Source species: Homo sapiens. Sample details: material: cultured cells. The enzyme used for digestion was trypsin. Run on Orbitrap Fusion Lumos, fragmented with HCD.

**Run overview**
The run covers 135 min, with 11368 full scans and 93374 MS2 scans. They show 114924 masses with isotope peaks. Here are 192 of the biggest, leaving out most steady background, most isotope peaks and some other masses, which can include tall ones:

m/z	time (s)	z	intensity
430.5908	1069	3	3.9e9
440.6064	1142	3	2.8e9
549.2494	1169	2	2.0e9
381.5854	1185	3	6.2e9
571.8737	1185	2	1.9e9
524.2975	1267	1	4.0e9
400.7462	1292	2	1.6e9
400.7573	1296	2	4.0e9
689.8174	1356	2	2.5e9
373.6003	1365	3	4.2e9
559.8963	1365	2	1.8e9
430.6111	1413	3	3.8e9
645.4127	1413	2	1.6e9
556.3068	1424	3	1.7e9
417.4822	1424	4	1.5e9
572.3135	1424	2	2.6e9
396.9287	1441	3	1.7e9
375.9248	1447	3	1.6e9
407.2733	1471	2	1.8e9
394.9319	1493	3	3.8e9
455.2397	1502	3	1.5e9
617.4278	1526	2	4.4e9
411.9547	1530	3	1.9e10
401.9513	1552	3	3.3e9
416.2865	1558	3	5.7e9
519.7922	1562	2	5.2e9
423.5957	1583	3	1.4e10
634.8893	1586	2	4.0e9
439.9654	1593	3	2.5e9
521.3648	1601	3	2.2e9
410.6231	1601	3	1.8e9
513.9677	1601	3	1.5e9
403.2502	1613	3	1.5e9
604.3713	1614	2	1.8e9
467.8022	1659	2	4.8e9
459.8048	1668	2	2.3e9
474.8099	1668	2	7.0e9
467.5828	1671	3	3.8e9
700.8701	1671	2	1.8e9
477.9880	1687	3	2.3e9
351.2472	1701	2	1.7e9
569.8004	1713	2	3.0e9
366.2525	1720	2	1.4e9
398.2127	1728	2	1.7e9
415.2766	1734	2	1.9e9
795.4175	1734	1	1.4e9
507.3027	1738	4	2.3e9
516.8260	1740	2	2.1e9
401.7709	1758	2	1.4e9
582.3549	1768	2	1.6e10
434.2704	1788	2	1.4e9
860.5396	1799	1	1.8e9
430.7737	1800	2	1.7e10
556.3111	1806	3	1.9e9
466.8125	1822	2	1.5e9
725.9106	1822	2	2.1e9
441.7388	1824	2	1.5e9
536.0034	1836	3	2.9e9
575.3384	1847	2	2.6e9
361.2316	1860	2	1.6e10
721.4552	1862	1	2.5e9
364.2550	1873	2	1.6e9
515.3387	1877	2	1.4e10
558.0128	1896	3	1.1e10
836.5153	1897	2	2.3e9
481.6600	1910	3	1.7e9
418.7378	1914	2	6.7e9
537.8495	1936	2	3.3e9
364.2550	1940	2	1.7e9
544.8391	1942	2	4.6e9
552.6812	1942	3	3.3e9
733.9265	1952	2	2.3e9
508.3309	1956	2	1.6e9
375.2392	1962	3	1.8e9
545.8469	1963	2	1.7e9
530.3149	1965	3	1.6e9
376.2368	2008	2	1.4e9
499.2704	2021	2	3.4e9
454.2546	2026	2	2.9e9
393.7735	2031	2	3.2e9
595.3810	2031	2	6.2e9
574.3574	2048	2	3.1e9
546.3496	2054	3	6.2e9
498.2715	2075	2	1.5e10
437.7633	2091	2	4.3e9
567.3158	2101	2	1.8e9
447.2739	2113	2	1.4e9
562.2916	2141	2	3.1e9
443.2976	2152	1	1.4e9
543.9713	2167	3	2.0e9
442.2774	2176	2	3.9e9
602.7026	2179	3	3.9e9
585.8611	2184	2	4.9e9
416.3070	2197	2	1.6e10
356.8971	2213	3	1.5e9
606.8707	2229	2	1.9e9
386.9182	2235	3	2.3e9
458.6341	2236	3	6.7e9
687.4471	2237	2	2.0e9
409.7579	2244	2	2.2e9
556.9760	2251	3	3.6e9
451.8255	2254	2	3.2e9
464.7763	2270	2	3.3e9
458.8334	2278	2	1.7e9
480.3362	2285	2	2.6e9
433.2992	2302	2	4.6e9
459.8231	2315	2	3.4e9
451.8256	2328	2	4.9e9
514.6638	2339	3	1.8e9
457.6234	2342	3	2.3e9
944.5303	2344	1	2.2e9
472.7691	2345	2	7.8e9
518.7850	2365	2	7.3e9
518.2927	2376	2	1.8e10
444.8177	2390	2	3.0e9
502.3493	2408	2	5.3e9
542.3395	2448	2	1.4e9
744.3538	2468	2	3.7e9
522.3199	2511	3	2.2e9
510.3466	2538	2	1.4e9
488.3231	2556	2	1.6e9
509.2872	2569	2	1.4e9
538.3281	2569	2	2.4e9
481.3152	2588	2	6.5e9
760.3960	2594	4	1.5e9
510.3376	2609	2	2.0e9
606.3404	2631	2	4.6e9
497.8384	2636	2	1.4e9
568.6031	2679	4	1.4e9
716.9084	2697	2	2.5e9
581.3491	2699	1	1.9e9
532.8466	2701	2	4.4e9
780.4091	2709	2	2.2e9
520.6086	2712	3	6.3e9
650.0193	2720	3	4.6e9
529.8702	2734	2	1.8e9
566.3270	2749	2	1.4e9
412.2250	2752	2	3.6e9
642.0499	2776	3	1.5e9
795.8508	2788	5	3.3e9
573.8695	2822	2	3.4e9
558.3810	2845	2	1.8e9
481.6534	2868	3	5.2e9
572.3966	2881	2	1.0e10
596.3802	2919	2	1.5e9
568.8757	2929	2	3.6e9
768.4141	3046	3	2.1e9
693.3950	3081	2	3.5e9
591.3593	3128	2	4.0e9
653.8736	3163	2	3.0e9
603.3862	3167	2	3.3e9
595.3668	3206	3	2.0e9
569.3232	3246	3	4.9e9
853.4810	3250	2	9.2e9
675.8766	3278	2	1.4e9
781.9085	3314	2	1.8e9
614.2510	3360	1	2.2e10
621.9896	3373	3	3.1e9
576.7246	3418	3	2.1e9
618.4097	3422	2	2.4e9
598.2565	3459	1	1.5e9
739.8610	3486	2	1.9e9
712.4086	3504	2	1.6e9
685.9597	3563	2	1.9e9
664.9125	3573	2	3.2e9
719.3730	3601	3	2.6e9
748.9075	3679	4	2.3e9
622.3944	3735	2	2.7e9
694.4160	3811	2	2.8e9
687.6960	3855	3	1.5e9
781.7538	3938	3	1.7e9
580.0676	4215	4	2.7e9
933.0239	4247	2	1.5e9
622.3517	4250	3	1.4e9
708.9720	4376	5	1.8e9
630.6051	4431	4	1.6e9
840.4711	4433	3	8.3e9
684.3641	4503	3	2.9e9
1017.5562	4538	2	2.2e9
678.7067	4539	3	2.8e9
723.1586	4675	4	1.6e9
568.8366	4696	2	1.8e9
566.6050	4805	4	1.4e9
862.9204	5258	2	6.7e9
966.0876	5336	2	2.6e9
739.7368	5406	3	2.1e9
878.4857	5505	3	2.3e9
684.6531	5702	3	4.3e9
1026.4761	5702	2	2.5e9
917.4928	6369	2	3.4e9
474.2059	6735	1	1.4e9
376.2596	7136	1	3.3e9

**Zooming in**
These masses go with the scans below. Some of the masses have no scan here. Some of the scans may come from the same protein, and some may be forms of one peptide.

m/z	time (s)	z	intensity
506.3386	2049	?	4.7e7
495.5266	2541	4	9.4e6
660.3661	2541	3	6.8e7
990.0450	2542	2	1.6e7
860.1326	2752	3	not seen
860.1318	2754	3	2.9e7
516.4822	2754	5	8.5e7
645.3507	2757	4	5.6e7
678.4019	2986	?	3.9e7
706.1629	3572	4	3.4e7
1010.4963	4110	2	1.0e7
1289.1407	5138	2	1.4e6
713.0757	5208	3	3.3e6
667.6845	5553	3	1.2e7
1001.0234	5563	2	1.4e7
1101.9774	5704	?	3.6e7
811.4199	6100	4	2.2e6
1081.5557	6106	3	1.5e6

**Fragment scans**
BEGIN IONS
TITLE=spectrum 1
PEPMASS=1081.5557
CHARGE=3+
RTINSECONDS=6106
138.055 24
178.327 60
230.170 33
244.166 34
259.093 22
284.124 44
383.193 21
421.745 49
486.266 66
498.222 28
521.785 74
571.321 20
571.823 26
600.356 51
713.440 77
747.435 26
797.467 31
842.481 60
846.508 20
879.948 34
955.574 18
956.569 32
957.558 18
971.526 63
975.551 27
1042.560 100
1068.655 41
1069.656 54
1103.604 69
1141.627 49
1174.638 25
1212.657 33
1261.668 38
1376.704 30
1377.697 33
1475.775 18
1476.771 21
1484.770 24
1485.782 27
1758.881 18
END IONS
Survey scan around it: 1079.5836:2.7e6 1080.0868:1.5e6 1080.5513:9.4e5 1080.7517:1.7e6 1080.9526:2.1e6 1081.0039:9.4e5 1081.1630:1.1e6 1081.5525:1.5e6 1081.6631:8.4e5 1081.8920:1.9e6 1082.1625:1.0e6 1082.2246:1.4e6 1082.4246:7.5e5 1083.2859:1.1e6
Putative peptide: (+229.16)-EAGLLEEAVAGSGAPGEVDSAGAEVTSALLSR - 99%
Source protein: Transcription initiation factor TFIID subunit 5 (TAF5, Q15542)
Fragment ions:
| m/z | ion |
|---|---|
| 747.44 | y(7) |
| 846.51 | y(8) |
| 975.55 | y(9) |
| 1103.60 | y(11) |
| 1174.64 | y(12) |
| 1261.67 | y(13) |
| 1376.70 | y(14) |
| 1475.78 | y(15) |
| 1758.88 | y(18) |
| 879.95 | y(18)^2+ |
| 600.36 | b(4) |
| 713.44 | b(5) |
| 842.48 | b(6) |
| 971.53 | b(7) |
| 1042.56 | b(8) |
| 1141.63 | b(9) |
| 1212.66 | b(10) |
| 1484.77 | b(14) |
| 259.09 | EE internal |
| 284.12 | PGE internal |
| 383.19 | PGEV internal |
| 498.22 | PGEVD internal |
| 230.17 | cleaved tag |
| 1377.70 | y(14) M+1 |
| 1476.77 | y(15) M+1 |
| 1485.78 | b(14) M+1 |

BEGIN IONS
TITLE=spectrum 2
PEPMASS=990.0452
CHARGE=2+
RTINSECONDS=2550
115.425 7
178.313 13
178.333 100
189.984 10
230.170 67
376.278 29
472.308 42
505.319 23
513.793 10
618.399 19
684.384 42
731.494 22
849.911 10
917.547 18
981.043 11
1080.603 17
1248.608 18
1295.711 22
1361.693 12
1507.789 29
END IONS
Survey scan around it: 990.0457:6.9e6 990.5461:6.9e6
Putative peptide: K(+229.16)NPDSQYGELIEK(+229.16) - 85%; or (+229.16)-KNPDSQYGELIEK(+229.16) - 15%
Source protein: UMP-CMP kinase (CMPK1, P30085)
Fragment ions for the first candidate:
| m/z | ion |
|---|---|
| 376.28 | y(1) |
| 505.32 | y(2) |
| 618.40 | y(3) |
| 731.49 | y(4) |
| 917.55 | y(6) |
| 1080.60 | y(7) |
| 1295.71 | y(9) |
| 1507.79 | y(11) |
| 472.31 | b(2) |
| 684.38 | b(4) |
| 1248.61 | b(9) |
| 1361.69 | b(10) |
| 981.04 | p-H2O^2+ |
| 230.17 | cleaved tag |

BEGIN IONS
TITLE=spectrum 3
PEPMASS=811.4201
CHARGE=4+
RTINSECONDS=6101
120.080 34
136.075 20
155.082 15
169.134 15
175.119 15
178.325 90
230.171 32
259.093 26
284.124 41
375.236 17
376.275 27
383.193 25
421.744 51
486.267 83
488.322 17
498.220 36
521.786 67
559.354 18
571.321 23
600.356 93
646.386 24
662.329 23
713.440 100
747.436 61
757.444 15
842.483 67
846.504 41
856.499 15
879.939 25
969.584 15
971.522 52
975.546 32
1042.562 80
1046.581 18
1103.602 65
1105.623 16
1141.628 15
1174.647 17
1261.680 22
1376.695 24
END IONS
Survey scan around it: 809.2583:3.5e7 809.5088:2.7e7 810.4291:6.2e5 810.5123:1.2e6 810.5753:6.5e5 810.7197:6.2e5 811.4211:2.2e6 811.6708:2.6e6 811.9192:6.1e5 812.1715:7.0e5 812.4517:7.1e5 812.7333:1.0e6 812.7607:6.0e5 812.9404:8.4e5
The same neutral mass as scan 1, at another charge and at about the same time. The peaks in common include that scan's y(7), y(8), y(9), y(11), y(12), y(13), y(14) and y(18)^2+.
Putative peptide: (+229.16)-EAGLLEEAVAGSGAPGEVDSAGAEVTSALLSR - 99%
Source protein: Transcription initiation factor TFIID subunit 5 (TAF5, Q15542)
Fragment ions:
| m/z | ion |
|---|---|
| 175.12 | y(1) |
| 375.24 | y(3) |
| 488.32 | y(4) |
| 559.35 | y(5) |
| 646.39 | y(6) |
| 747.44 | y(7) |
| 846.50 | y(8) |
| 975.55 | y(9) |
| 1046.58 | y(10) |
| 1103.60 | y(11) |
| 1174.65 | y(12) |
| 1261.68 | y(13) |
| 1376.70 | y(14) |
| 879.94 | y(18)^2+ |
| 600.36 | b(4) |
| 713.44 | b(5) |
| 842.48 | b(6) |
| 971.52 | b(7) |
| 1042.56 | b(8) |
| 1141.63 | b(9) |
| 155.08 | PG internal |
| 259.09 | EE internal |
| 284.12 | PGE internal |
| 383.19 | PGEV internal |
| 498.22 | PGEVD internal |
| 230.17 | cleaved tag |

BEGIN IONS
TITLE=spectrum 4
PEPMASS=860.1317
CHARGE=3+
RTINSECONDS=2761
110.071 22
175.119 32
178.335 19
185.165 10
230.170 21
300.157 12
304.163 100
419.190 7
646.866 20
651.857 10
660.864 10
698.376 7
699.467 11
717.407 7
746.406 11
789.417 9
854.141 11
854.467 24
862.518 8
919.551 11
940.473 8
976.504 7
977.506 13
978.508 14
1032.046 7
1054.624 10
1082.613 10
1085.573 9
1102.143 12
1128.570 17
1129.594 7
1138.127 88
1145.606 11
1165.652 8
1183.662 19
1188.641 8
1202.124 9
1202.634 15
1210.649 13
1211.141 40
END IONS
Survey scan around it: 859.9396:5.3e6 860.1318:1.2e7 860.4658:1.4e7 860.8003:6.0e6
Putative peptide: IVEK(+229.16)YGYTHLSAGELLRDER - 99%
Source protein: UMP-CMP kinase (CMPK1, P30085)
Fragment ions:
| m/z | ion |
|---|---|
| 175.12 | y(1) |
| 304.16 | y(2) |
| 419.19 | y(3) |
| 1145.61 | y(10) |
| 698.38 | y(12)^2+ |
| 940.47 | y(16)^2+ |
| 746.41 | y(17)^3+ |
| 789.42 | y(18)^3+ |
| 699.47 | b(4) |
| 862.52 | b(5) |
| 919.55 | b(6) |
| 1082.61 | b(7) |
| 1183.66 | b(8) |
| 660.86 | b(9)^2+ |
| 717.41 | b(10)^2+ |
| 1138.13 | b(18)^2+ |
| 1202.63 | b(19)^2+ |
| 1128.57 | y(10)-NH3 |
| 1165.65 | b(8)-H2O |
| 651.86 | b(9)-H2O^2+ |
| 185.17 | a(2) |
| 1054.62 | a(7) |
| 854.14 | p-H2O^3+ |
| 854.47 | p-NH3^3+ |
| 300.16 | GEL internal |
| 110.07 | imm H |
| 230.17 | cleaved tag |

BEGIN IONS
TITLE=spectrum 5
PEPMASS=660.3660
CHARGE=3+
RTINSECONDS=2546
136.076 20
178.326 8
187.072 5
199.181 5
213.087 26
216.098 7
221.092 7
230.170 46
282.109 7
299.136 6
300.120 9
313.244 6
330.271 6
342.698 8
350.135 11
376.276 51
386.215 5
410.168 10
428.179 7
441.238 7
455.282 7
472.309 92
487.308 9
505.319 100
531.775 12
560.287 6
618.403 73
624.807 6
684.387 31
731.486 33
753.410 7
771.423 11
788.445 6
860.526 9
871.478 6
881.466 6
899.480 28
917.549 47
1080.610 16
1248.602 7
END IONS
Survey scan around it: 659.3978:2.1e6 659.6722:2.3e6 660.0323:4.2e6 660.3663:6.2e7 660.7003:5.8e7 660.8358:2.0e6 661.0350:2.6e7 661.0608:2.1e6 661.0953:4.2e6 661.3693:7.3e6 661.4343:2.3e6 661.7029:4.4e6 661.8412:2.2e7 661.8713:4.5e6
The same neutral mass as scan 2, at another charge and at about the same time. A modification may sit on another residue here, which would move the fragments between the two sites. Recurring here: scan 2's b(4), b(9), y(1), y(2), y(3), y(4), y(6) and y(7).
Putative peptide: (+229.16)-KNPDSQYGELIEK(+229.16) - 50%; or K(+229.16)NPDSQYGELIEK(+229.16) - 45%
Source protein: UMP-CMP kinase (CMPK1, P30085)
Fragment ions for the first candidate:
| m/z | ion |
|---|---|
| 376.28 | y(1) |
| 505.32 | y(2) |
| 618.40 | y(3) |
| 731.49 | y(4) |
| 860.53 | y(5) |
| 917.55 | y(6) |
| 1080.61 | y(7) |
| 472.31 | b(2) |
| 684.39 | b(4) |
| 342.70 | b(4)^2+ |
| 771.42 | b(5) |
| 386.22 | b(5)^2+ |
| 899.48 | b(6) |
| 531.78 | b(7)^2+ |
| 560.29 | b(8)^2+ |
| 1248.60 | b(9) |
| 624.81 | b(9)^2+ |
| 487.31 | y(2)-H2O |
| 455.28 | b(2)-NH3 |
| 753.41 | b(5)-H2O |
| 881.47 | b(6)-H2O |
| 441.24 | b(6)-H2O^2+ |
| 330.27 | a(1) |
| 187.07 | GE internal |
| 213.09 | PD internal |
| 216.10 | SQ internal |
| 221.09 | YG internal |
| 282.11 | PDS-H2O internal |
| 300.12 | PDS internal |
| 350.14 | YGE internal |
| 428.18 | PDSQ internal |
| 136.08 | imm Y |
| 230.17 | cleaved tag |

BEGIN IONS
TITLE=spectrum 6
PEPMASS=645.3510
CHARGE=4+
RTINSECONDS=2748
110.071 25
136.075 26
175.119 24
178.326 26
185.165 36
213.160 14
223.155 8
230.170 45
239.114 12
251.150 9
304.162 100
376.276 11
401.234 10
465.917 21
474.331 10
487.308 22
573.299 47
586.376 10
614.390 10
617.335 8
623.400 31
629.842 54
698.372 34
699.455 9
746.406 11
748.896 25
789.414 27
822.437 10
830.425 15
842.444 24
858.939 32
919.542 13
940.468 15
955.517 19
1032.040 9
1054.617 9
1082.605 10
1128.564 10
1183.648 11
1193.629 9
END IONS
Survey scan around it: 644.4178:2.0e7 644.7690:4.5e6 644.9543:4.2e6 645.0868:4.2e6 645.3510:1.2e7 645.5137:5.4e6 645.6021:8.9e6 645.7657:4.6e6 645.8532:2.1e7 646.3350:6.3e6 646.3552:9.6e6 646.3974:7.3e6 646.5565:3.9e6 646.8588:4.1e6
Same neutral mass as scan 4, at another charge and at about the same time. Recurring here: that scan's b(7), b(8), y(1), y(2), y(12)^2+, y(16)^2+, y(17)^3+ and y(18)^3+.
Putative peptide: IVEK(+229.16)YGYTHLSAGELLRDER - 99%
Source protein: UMP-CMP kinase (CMPK1, P30085)
Fragment ions:
| m/z | ion |
|---|---|
| 175.12 | y(1) |
| 304.16 | y(2) |
| 401.23 | y(6)^2+ |
| 573.30 | y(10)^2+ |
| 629.84 | y(11)^2+ |
| 698.37 | y(12)^2+ |
| 465.92 | y(12)^3+ |
| 748.90 | y(13)^2+ |
| 830.43 | y(14)^2+ |
| 858.94 | y(15)^2+ |
| 940.47 | y(16)^2+ |
| 746.41 | y(17)^3+ |
| 789.41 | y(18)^3+ |
| 822.44 | y(19)^3+ |
| 213.16 | b(2) |
| 699.46 | b(4) |
| 919.54 | b(6) |
| 1082.61 | b(7) |
| 1183.65 | b(8) |
| 1128.56 | y(10)-NH3 |
| 1193.63 | b(19)-H2O^2+ |
| 185.17 | a(2) |
| 1054.62 | a(7) |
| 223.16 | HL-CO internal |
| 239.11 | TH internal |
| 251.15 | HL internal |
| 487.31 | EK(+229.16) internal |
| 586.38 | VEK(+229.16) internal |
| 110.07 | imm H |
| 136.08 | imm Y |
| 230.17 | cleaved tag |

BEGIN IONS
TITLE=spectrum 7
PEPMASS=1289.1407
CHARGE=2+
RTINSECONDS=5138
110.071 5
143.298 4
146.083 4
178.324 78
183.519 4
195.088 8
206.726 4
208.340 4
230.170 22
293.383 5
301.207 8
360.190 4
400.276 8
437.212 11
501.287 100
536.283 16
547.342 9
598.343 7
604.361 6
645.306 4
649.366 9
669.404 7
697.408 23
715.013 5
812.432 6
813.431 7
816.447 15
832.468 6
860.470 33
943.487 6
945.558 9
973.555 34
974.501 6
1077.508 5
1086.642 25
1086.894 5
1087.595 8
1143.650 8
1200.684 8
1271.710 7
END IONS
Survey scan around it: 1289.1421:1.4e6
Putative peptide: unknown

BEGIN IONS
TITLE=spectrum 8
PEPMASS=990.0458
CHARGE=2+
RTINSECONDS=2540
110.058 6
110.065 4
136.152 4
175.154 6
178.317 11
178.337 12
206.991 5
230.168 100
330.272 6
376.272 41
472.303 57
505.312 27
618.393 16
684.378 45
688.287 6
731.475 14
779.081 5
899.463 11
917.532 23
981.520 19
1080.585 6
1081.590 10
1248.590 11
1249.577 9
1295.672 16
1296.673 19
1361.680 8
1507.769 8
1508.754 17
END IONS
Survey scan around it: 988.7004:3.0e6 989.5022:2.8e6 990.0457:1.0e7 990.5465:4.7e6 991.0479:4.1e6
The same precursor as scan 2 and at about the same time. Shared peaks include that scan's b(4), b(9), b(10), y(1), y(2), y(3), y(6) and y(11).
Putative peptide: K(+229.16)NPDSQYGELIEK(+229.16) - 80%; or (+229.16)-KNPDSQYGELIEK(+229.16) - 15%
Source protein: UMP-CMP kinase (CMPK1, P30085)
Fragment ions for the first candidate:
| m/z | ion |
|---|---|
| 376.27 | y(1) |
| 505.31 | y(2) |
| 618.39 | y(3) |
| 731.48 | y(4) |
| 917.53 | y(6) |
| 1295.67 | y(9) |
| 1507.77 | y(11) |
| 472.30 | b(2) |
| 684.38 | b(4) |
| 899.46 | b(6) |
| 1248.59 | b(9) |
| 1361.68 | b(10) |
| 330.27 | a(1) |
| 981.52 | p-NH3^2+ |
| 230.17 | cleaved tag |
| 1296.67 | y(9) M+1 |

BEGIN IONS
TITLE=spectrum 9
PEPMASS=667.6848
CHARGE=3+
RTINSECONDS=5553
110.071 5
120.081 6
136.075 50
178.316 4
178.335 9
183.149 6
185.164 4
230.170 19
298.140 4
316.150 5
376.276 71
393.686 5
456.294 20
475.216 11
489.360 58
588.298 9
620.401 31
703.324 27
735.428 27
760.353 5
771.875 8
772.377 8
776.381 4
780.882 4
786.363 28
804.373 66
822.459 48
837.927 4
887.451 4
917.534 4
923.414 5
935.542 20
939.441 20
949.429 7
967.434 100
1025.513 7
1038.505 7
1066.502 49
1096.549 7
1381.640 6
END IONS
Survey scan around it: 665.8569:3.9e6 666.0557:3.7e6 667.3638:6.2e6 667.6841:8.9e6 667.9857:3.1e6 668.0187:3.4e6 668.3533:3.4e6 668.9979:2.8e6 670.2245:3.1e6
Putative peptide: (+229.16)-GWDDTYVLSDMLK(+229.16) - 99%
Source protein: eEF1A lysine and N-terminal methyltransferase (METTL13, Q8N6R0)
Fragment ions:
| m/z | ion |
|---|---|
| 376.28 | y(1) |
| 489.36 | y(2) |
| 620.40 | y(3) |
| 735.43 | y(4) |
| 822.46 | y(5) |
| 935.54 | y(6) |
| 588.30 | b(3) |
| 703.32 | b(4) |
| 804.37 | b(5) |
| 967.43 | b(6) |
| 1066.50 | b(7) |
| 1381.64 | b(10) |
| 917.53 | y(6)-H2O |
| 786.36 | b(5)-H2O |
| 949.43 | b(6)-H2O |
| 776.38 | a(5) |
| 939.44 | a(6) |
| 1038.51 | a(7) |
| 298.14 | LSD-H2O internal |
| 316.15 | LSD internal |
| 136.08 | imm Y |
| 230.17 | cleaved tag |

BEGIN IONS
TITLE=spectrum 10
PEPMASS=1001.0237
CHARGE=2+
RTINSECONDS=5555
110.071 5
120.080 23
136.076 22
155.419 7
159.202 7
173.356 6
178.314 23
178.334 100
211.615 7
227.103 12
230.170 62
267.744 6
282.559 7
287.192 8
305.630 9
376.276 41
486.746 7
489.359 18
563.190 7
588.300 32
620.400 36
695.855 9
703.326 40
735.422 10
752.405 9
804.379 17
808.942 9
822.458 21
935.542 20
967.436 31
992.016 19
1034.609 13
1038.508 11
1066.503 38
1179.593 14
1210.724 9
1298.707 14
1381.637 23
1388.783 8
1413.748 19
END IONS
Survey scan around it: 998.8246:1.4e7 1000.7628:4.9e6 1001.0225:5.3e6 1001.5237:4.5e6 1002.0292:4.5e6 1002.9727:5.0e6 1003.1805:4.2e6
The same neutral mass as scan 9, in a different charge state and at about the same time. Recurring here: scan 9's b(7), b(10), y(1), y(2), y(3), y(4), y(5) and y(6).
Putative peptide: (+229.16)-GWDDTYVLSDMLK(+229.16) - 99%
Source protein: eEF1A lysine and N-terminal methyltransferase (METTL13, Q8N6R0)
Fragment ions:
| m/z | ion |
|---|---|
| 376.28 | y(1) |
| 489.36 | y(2) |
| 620.40 | y(3) |
| 735.42 | y(4) |
| 822.46 | y(5) |
| 935.54 | y(6) |
| 1034.61 | y(7) |
| 1413.75 | y(10) |
| 287.19 | b(1) |
| 588.30 | b(3) |
| 703.33 | b(4) |
| 804.38 | b(5) |
| 967.44 | b(6) |
| 1066.50 | b(7) |
| 1179.59 | b(8) |
| 1381.64 | b(10) |
| 1038.51 | a(7) |
| 992.02 | p-H2O^2+ |
| 136.08 | imm Y |
| 230.17 | cleaved tag |

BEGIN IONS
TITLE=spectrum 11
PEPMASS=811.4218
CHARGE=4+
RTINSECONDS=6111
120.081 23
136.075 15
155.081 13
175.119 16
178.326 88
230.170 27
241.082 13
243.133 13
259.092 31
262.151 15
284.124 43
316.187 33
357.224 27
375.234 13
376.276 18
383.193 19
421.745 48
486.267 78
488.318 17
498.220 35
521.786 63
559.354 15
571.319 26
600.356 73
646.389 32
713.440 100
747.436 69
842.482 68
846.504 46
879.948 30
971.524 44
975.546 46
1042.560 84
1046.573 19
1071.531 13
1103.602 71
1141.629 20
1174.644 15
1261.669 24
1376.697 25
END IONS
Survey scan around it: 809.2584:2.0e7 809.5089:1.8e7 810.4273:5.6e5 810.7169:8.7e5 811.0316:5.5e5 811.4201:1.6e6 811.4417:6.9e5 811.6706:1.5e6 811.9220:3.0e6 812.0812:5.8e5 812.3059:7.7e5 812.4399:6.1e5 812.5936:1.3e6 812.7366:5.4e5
The same precursor as scan 3 and at about the same time. Recurring here: scan 3's y(8), y(9), y(10), y(11), y(12), y(13), y(14) and y(18)^2+.
Putative peptide: (+229.16)-EAGLLEEAVAGSGAPGEVDSAGAEVTSALLSR - 99%
Source protein: Transcription initiation factor TFIID subunit 5 (TAF5, Q15542)
Fragment ions:
| m/z | ion |
|---|---|
| 175.12 | y(1) |
| 262.15 | y(2) |
| 375.23 | y(3) |
| 488.32 | y(4) |
| 559.35 | y(5) |
| 646.39 | y(6) |
| 747.44 | y(7) |
| 846.50 | y(8) |
| 975.55 | y(9) |
| 1046.57 | y(10) |
| 1103.60 | y(11) |
| 1174.64 | y(12) |
| 1261.67 | y(13) |
| 1376.70 | y(14) |
| 879.95 | y(18)^2+ |
| 600.36 | b(4) |
| 713.44 | b(5) |
| 842.48 | b(6) |
| 971.52 | b(7) |
| 1042.56 | b(8) |
| 1141.63 | b(9) |
| 357.22 | y(3)-H2O |
| 155.08 | PG internal |
| 241.08 | EE-H2O internal |
| 243.13 | LE internal |
| 259.09 | EE internal |
| 284.12 | PGE internal |
| 383.19 | PGEV internal |
| 498.22 | PGEVD internal |
| 230.17 | cleaved tag |

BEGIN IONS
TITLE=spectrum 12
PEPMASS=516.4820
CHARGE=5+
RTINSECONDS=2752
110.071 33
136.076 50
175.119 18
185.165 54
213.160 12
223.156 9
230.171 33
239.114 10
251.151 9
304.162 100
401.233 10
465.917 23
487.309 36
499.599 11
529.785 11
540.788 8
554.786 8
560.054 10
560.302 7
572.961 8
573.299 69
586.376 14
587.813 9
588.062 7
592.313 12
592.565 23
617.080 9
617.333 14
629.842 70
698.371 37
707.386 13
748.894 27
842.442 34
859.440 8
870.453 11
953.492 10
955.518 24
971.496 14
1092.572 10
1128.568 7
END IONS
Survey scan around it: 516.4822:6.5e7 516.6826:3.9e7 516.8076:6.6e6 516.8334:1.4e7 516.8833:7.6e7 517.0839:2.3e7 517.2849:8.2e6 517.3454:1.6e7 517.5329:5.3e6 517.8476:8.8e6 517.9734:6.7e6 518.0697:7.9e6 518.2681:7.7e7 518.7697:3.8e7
The same neutral mass as scan 4, at another charge and at about the same time. The peaks in common include scan 4's y(1), y(2) and y(12)^2+.
Putative peptide: IVEK(+229.16)YGYTHLSAGELLRDER - 99%
Source protein: UMP-CMP kinase (CMPK1, P30085)
Fragment ions:
| m/z | ion |
|---|---|
| 175.12 | y(1) |
| 304.16 | y(2) |
| 401.23 | y(6)^2+ |
| 529.79 | y(9)^2+ |
| 573.30 | y(10)^2+ |
| 629.84 | y(11)^2+ |
| 698.37 | y(12)^2+ |
| 465.92 | y(12)^3+ |
| 748.89 | y(13)^2+ |
| 499.60 | y(13)^3+ |
| 572.96 | y(15)^3+ |
| 213.16 | b(2) |
| 1128.57 | y(10)-NH3 |
| 185.17 | a(2) |
| 223.16 | HL-CO internal |
| 239.11 | TH internal |
| 251.15 | HL internal |
| 487.31 | EK(+229.16) internal |
| 586.38 | VEK(+229.16) internal |
| 110.07 | imm H |
| 136.08 | imm Y |
| 230.17 | cleaved tag |

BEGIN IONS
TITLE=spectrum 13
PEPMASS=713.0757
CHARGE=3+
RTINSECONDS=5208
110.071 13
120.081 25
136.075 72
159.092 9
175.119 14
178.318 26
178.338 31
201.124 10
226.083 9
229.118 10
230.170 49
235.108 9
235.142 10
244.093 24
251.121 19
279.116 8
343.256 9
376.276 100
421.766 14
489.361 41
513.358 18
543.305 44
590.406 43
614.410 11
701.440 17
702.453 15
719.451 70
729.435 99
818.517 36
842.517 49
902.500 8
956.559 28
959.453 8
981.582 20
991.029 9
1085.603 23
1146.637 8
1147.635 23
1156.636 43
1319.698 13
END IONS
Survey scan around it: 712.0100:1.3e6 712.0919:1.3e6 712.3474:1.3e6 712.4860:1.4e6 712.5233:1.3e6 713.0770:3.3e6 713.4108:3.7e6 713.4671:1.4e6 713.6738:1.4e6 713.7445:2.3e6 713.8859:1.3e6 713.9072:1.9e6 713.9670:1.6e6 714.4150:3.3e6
Putative peptide: (+229.16)-LGLTDINEAYVETLK(+229.16) - 99%
Source protein: Cysteine protease ATG4B (ATG4B, Q9Y4P1)
Fragment ions:
| m/z | ion |
|---|---|
| 376.28 | y(1) |
| 489.36 | y(2) |
| 590.41 | y(3) |
| 719.45 | y(4) |
| 818.52 | y(5) |
| 981.58 | y(6) |
| 343.26 | b(1) |
| 513.36 | b(3) |
| 614.41 | b(4) |
| 729.44 | b(5) |
| 842.52 | b(6) |
| 956.56 | b(7) |
| 1085.60 | b(8) |
| 1156.64 | b(9) |
| 1319.70 | b(10) |
| 701.44 | y(4)-H2O |
| 201.12 | DI-CO internal |
| 226.08 | NE-H2O internal |
| 229.12 | DI internal |
| 235.11 | AY internal |
| 244.09 | NE internal |
| 136.08 | imm Y |
| 230.17 | cleaved tag |

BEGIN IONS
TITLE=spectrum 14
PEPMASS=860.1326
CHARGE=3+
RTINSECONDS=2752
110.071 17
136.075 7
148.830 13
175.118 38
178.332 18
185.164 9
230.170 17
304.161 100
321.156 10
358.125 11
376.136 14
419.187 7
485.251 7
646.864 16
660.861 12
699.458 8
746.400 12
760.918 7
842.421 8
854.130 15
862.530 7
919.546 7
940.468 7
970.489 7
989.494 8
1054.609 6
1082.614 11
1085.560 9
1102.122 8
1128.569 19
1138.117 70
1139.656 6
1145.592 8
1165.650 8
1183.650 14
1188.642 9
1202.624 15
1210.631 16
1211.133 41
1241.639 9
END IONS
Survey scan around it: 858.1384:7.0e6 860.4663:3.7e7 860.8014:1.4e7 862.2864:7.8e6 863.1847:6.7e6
Same neutral mass as scan 6, at another charge and at about the same time. The peaks in common include that scan's b(4), b(6), b(7), b(8), y(1), y(2), y(16)^2+ and y(17)^3+.
Putative peptide: IVEK(+229.16)YGYTHLSAGELLRDER - 99%
Source protein: UMP-CMP kinase (CMPK1, P30085)
Fragment ions:
| m/z | ion |
|---|---|
| 175.12 | y(1) |
| 304.16 | y(2) |
| 419.19 | y(3) |
| 1145.59 | y(10) |
| 940.47 | y(16)^2+ |
| 746.40 | y(17)^3+ |
| 699.46 | b(4) |
| 862.53 | b(5) |
| 919.55 | b(6) |
| 1082.61 | b(7) |
| 1183.65 | b(8) |
| 660.86 | b(9)^2+ |
| 760.92 | b(11)^2+ |
| 1138.12 | b(18)^2+ |
| 1202.62 | b(19)^2+ |
| 970.49 | y(8)-NH3 |
| 1128.57 | y(10)-NH3 |
| 1241.64 | y(11)-NH3 |
| 1165.65 | b(8)-H2O |
| 185.16 | a(2) |
| 1054.61 | a(7) |
| 854.13 | p-H2O^3+ |
| 110.07 | imm H |
| 136.08 | imm Y |
| 230.17 | cleaved tag |

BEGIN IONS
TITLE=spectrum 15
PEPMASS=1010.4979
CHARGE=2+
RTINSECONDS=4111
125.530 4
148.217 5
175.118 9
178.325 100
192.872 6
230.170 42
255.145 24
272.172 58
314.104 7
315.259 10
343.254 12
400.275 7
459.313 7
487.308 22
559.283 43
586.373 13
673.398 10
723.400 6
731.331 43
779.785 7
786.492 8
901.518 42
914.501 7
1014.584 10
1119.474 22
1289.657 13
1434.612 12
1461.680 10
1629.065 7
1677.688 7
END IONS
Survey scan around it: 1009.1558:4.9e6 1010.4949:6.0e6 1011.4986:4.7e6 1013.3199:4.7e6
Putative peptide: (+229.16)-LGSVSLDLC(+57.02)DGDTGEPR - 99%
Source protein: eEF1A lysine and N-terminal methyltransferase (METTL13, Q8N6R0)
Fragment ions:
| m/z | ion |
|---|---|
| 175.12 | y(1) |
| 272.17 | y(2) |
| 559.28 | y(5) |
| 731.33 | y(7) |
| 1119.47 | y(10) |
| 1434.61 | y(13) |
| 343.25 | b(1) |
| 400.28 | b(2) |
| 487.31 | b(3) |
| 586.37 | b(4) |
| 786.49 | b(6) |
| 901.52 | b(7) |
| 1289.66 | b(10) |
| 255.15 | y(2)-NH3 |
| 315.26 | a(1) |
| 459.31 | a(3) |
| 230.17 | cleaved tag |

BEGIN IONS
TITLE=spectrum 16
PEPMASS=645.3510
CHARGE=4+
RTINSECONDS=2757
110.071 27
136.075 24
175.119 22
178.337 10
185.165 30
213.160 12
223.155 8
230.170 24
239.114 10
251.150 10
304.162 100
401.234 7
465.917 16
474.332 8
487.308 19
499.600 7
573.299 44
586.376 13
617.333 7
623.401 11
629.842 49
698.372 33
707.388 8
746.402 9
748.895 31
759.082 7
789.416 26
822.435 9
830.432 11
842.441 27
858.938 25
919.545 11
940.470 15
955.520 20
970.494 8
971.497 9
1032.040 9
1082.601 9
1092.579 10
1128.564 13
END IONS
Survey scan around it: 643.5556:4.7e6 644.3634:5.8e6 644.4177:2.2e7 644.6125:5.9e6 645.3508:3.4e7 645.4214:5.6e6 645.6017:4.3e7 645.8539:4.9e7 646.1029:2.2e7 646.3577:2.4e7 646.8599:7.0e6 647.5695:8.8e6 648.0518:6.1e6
Same precursor as scan 6 and at about the same time. The peaks in common include scan 6's y(12)^3+, y(13)^2+, y(14)^2+, y(15)^2+, y(16)^2+, y(17)^3+, y(18)^3+ and y(19)^3+.
Putative peptide: IVEK(+229.16)YGYTHLSAGELLRDER - 99%
Source protein: UMP-CMP kinase (CMPK1, P30085)
Fragment ions:
| m/z | ion |
|---|---|
| 175.12 | y(1) |
| 304.16 | y(2) |
| 401.23 | y(6)^2+ |
| 573.30 | y(10)^2+ |
| 629.84 | y(11)^2+ |
| 698.37 | y(12)^2+ |
| 465.92 | y(12)^3+ |
| 748.90 | y(13)^2+ |
| 499.60 | y(13)^3+ |
| 830.43 | y(14)^2+ |
| 858.94 | y(15)^2+ |
| 940.47 | y(16)^2+ |
| 746.40 | y(17)^3+ |
| 789.42 | y(18)^3+ |
| 822.44 | y(19)^3+ |
| 213.16 | b(2) |
| 919.55 | b(6) |
| 1082.60 | b(7) |
| 759.08 | b(18)^3+ |
| 970.49 | y(8)-NH3 |
| 1128.56 | y(10)-NH3 |
| 185.17 | a(2) |
| 223.16 | HL-CO internal |
| 239.11 | TH internal |
| 251.15 | HL internal |
| 487.31 | EK(+229.16) internal |
| 586.38 | VEK(+229.16) internal |
| 110.07 | imm H |
| 136.08 | imm Y |
| 230.17 | cleaved tag |
| 971.50 | y(8)-NH3 M+1 |

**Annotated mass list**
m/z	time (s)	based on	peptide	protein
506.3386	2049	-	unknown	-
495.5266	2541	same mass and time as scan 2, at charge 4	K(+229.16)NPDSQYGELIEK(+229.16) (site uncertain)	CMPK1
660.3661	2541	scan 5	(+229.16)-KNPDSQYGELIEK(+229.16) (site uncertain)	CMPK1
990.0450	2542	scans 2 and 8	K(+229.16)NPDSQYGELIEK(+229.16) (site uncertain)	CMPK1
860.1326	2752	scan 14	IVEK(+229.16)YGYTHLSAGELLRDER	CMPK1
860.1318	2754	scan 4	IVEK(+229.16)YGYTHLSAGELLRDER	CMPK1
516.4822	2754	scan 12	IVEK(+229.16)YGYTHLSAGELLRDER	CMPK1
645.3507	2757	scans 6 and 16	IVEK(+229.16)YGYTHLSAGELLRDER	CMPK1
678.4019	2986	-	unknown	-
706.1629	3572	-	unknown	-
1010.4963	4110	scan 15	(+229.16)-LGSVSLDLC(+57.02)DGDTGEPR	METTL13
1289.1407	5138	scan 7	unknown	-
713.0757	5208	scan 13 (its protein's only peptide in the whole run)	(+229.16)-LGLTDINEAYVETLK(+229.16)	ATG4B (rests on one peptide)
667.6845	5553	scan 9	(+229.16)-GWDDTYVLSDMLK(+229.16)	METTL13
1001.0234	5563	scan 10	(+229.16)-GWDDTYVLSDMLK(+229.16)	METTL13
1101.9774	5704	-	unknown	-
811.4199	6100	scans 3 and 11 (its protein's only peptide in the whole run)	(+229.16)-EAGLLEEAVAGSGAPGEVDSAGAEVTSALLSR	TAF5 (rests on one peptide)
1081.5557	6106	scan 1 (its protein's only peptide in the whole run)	(+229.16)-EAGLLEEAVAGSGAPGEVDSAGAEVTSALLSR	TAF5 (rests on one peptide)

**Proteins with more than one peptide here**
- Scans 2, 4, 5, 6, 8, 12, 14 and 16: 2 peptides of UMP-CMP kinase (CMPK1, P30085). These scans cover residues 23-55 of its 196 residues.
- Scans 9, 10 and 15: 2 peptides of eEF1A lysine and N-terminal methyltransferase (METTL13, Q8N6R0). These scans cover residues 265-281 and 682-694 of its 699 residues.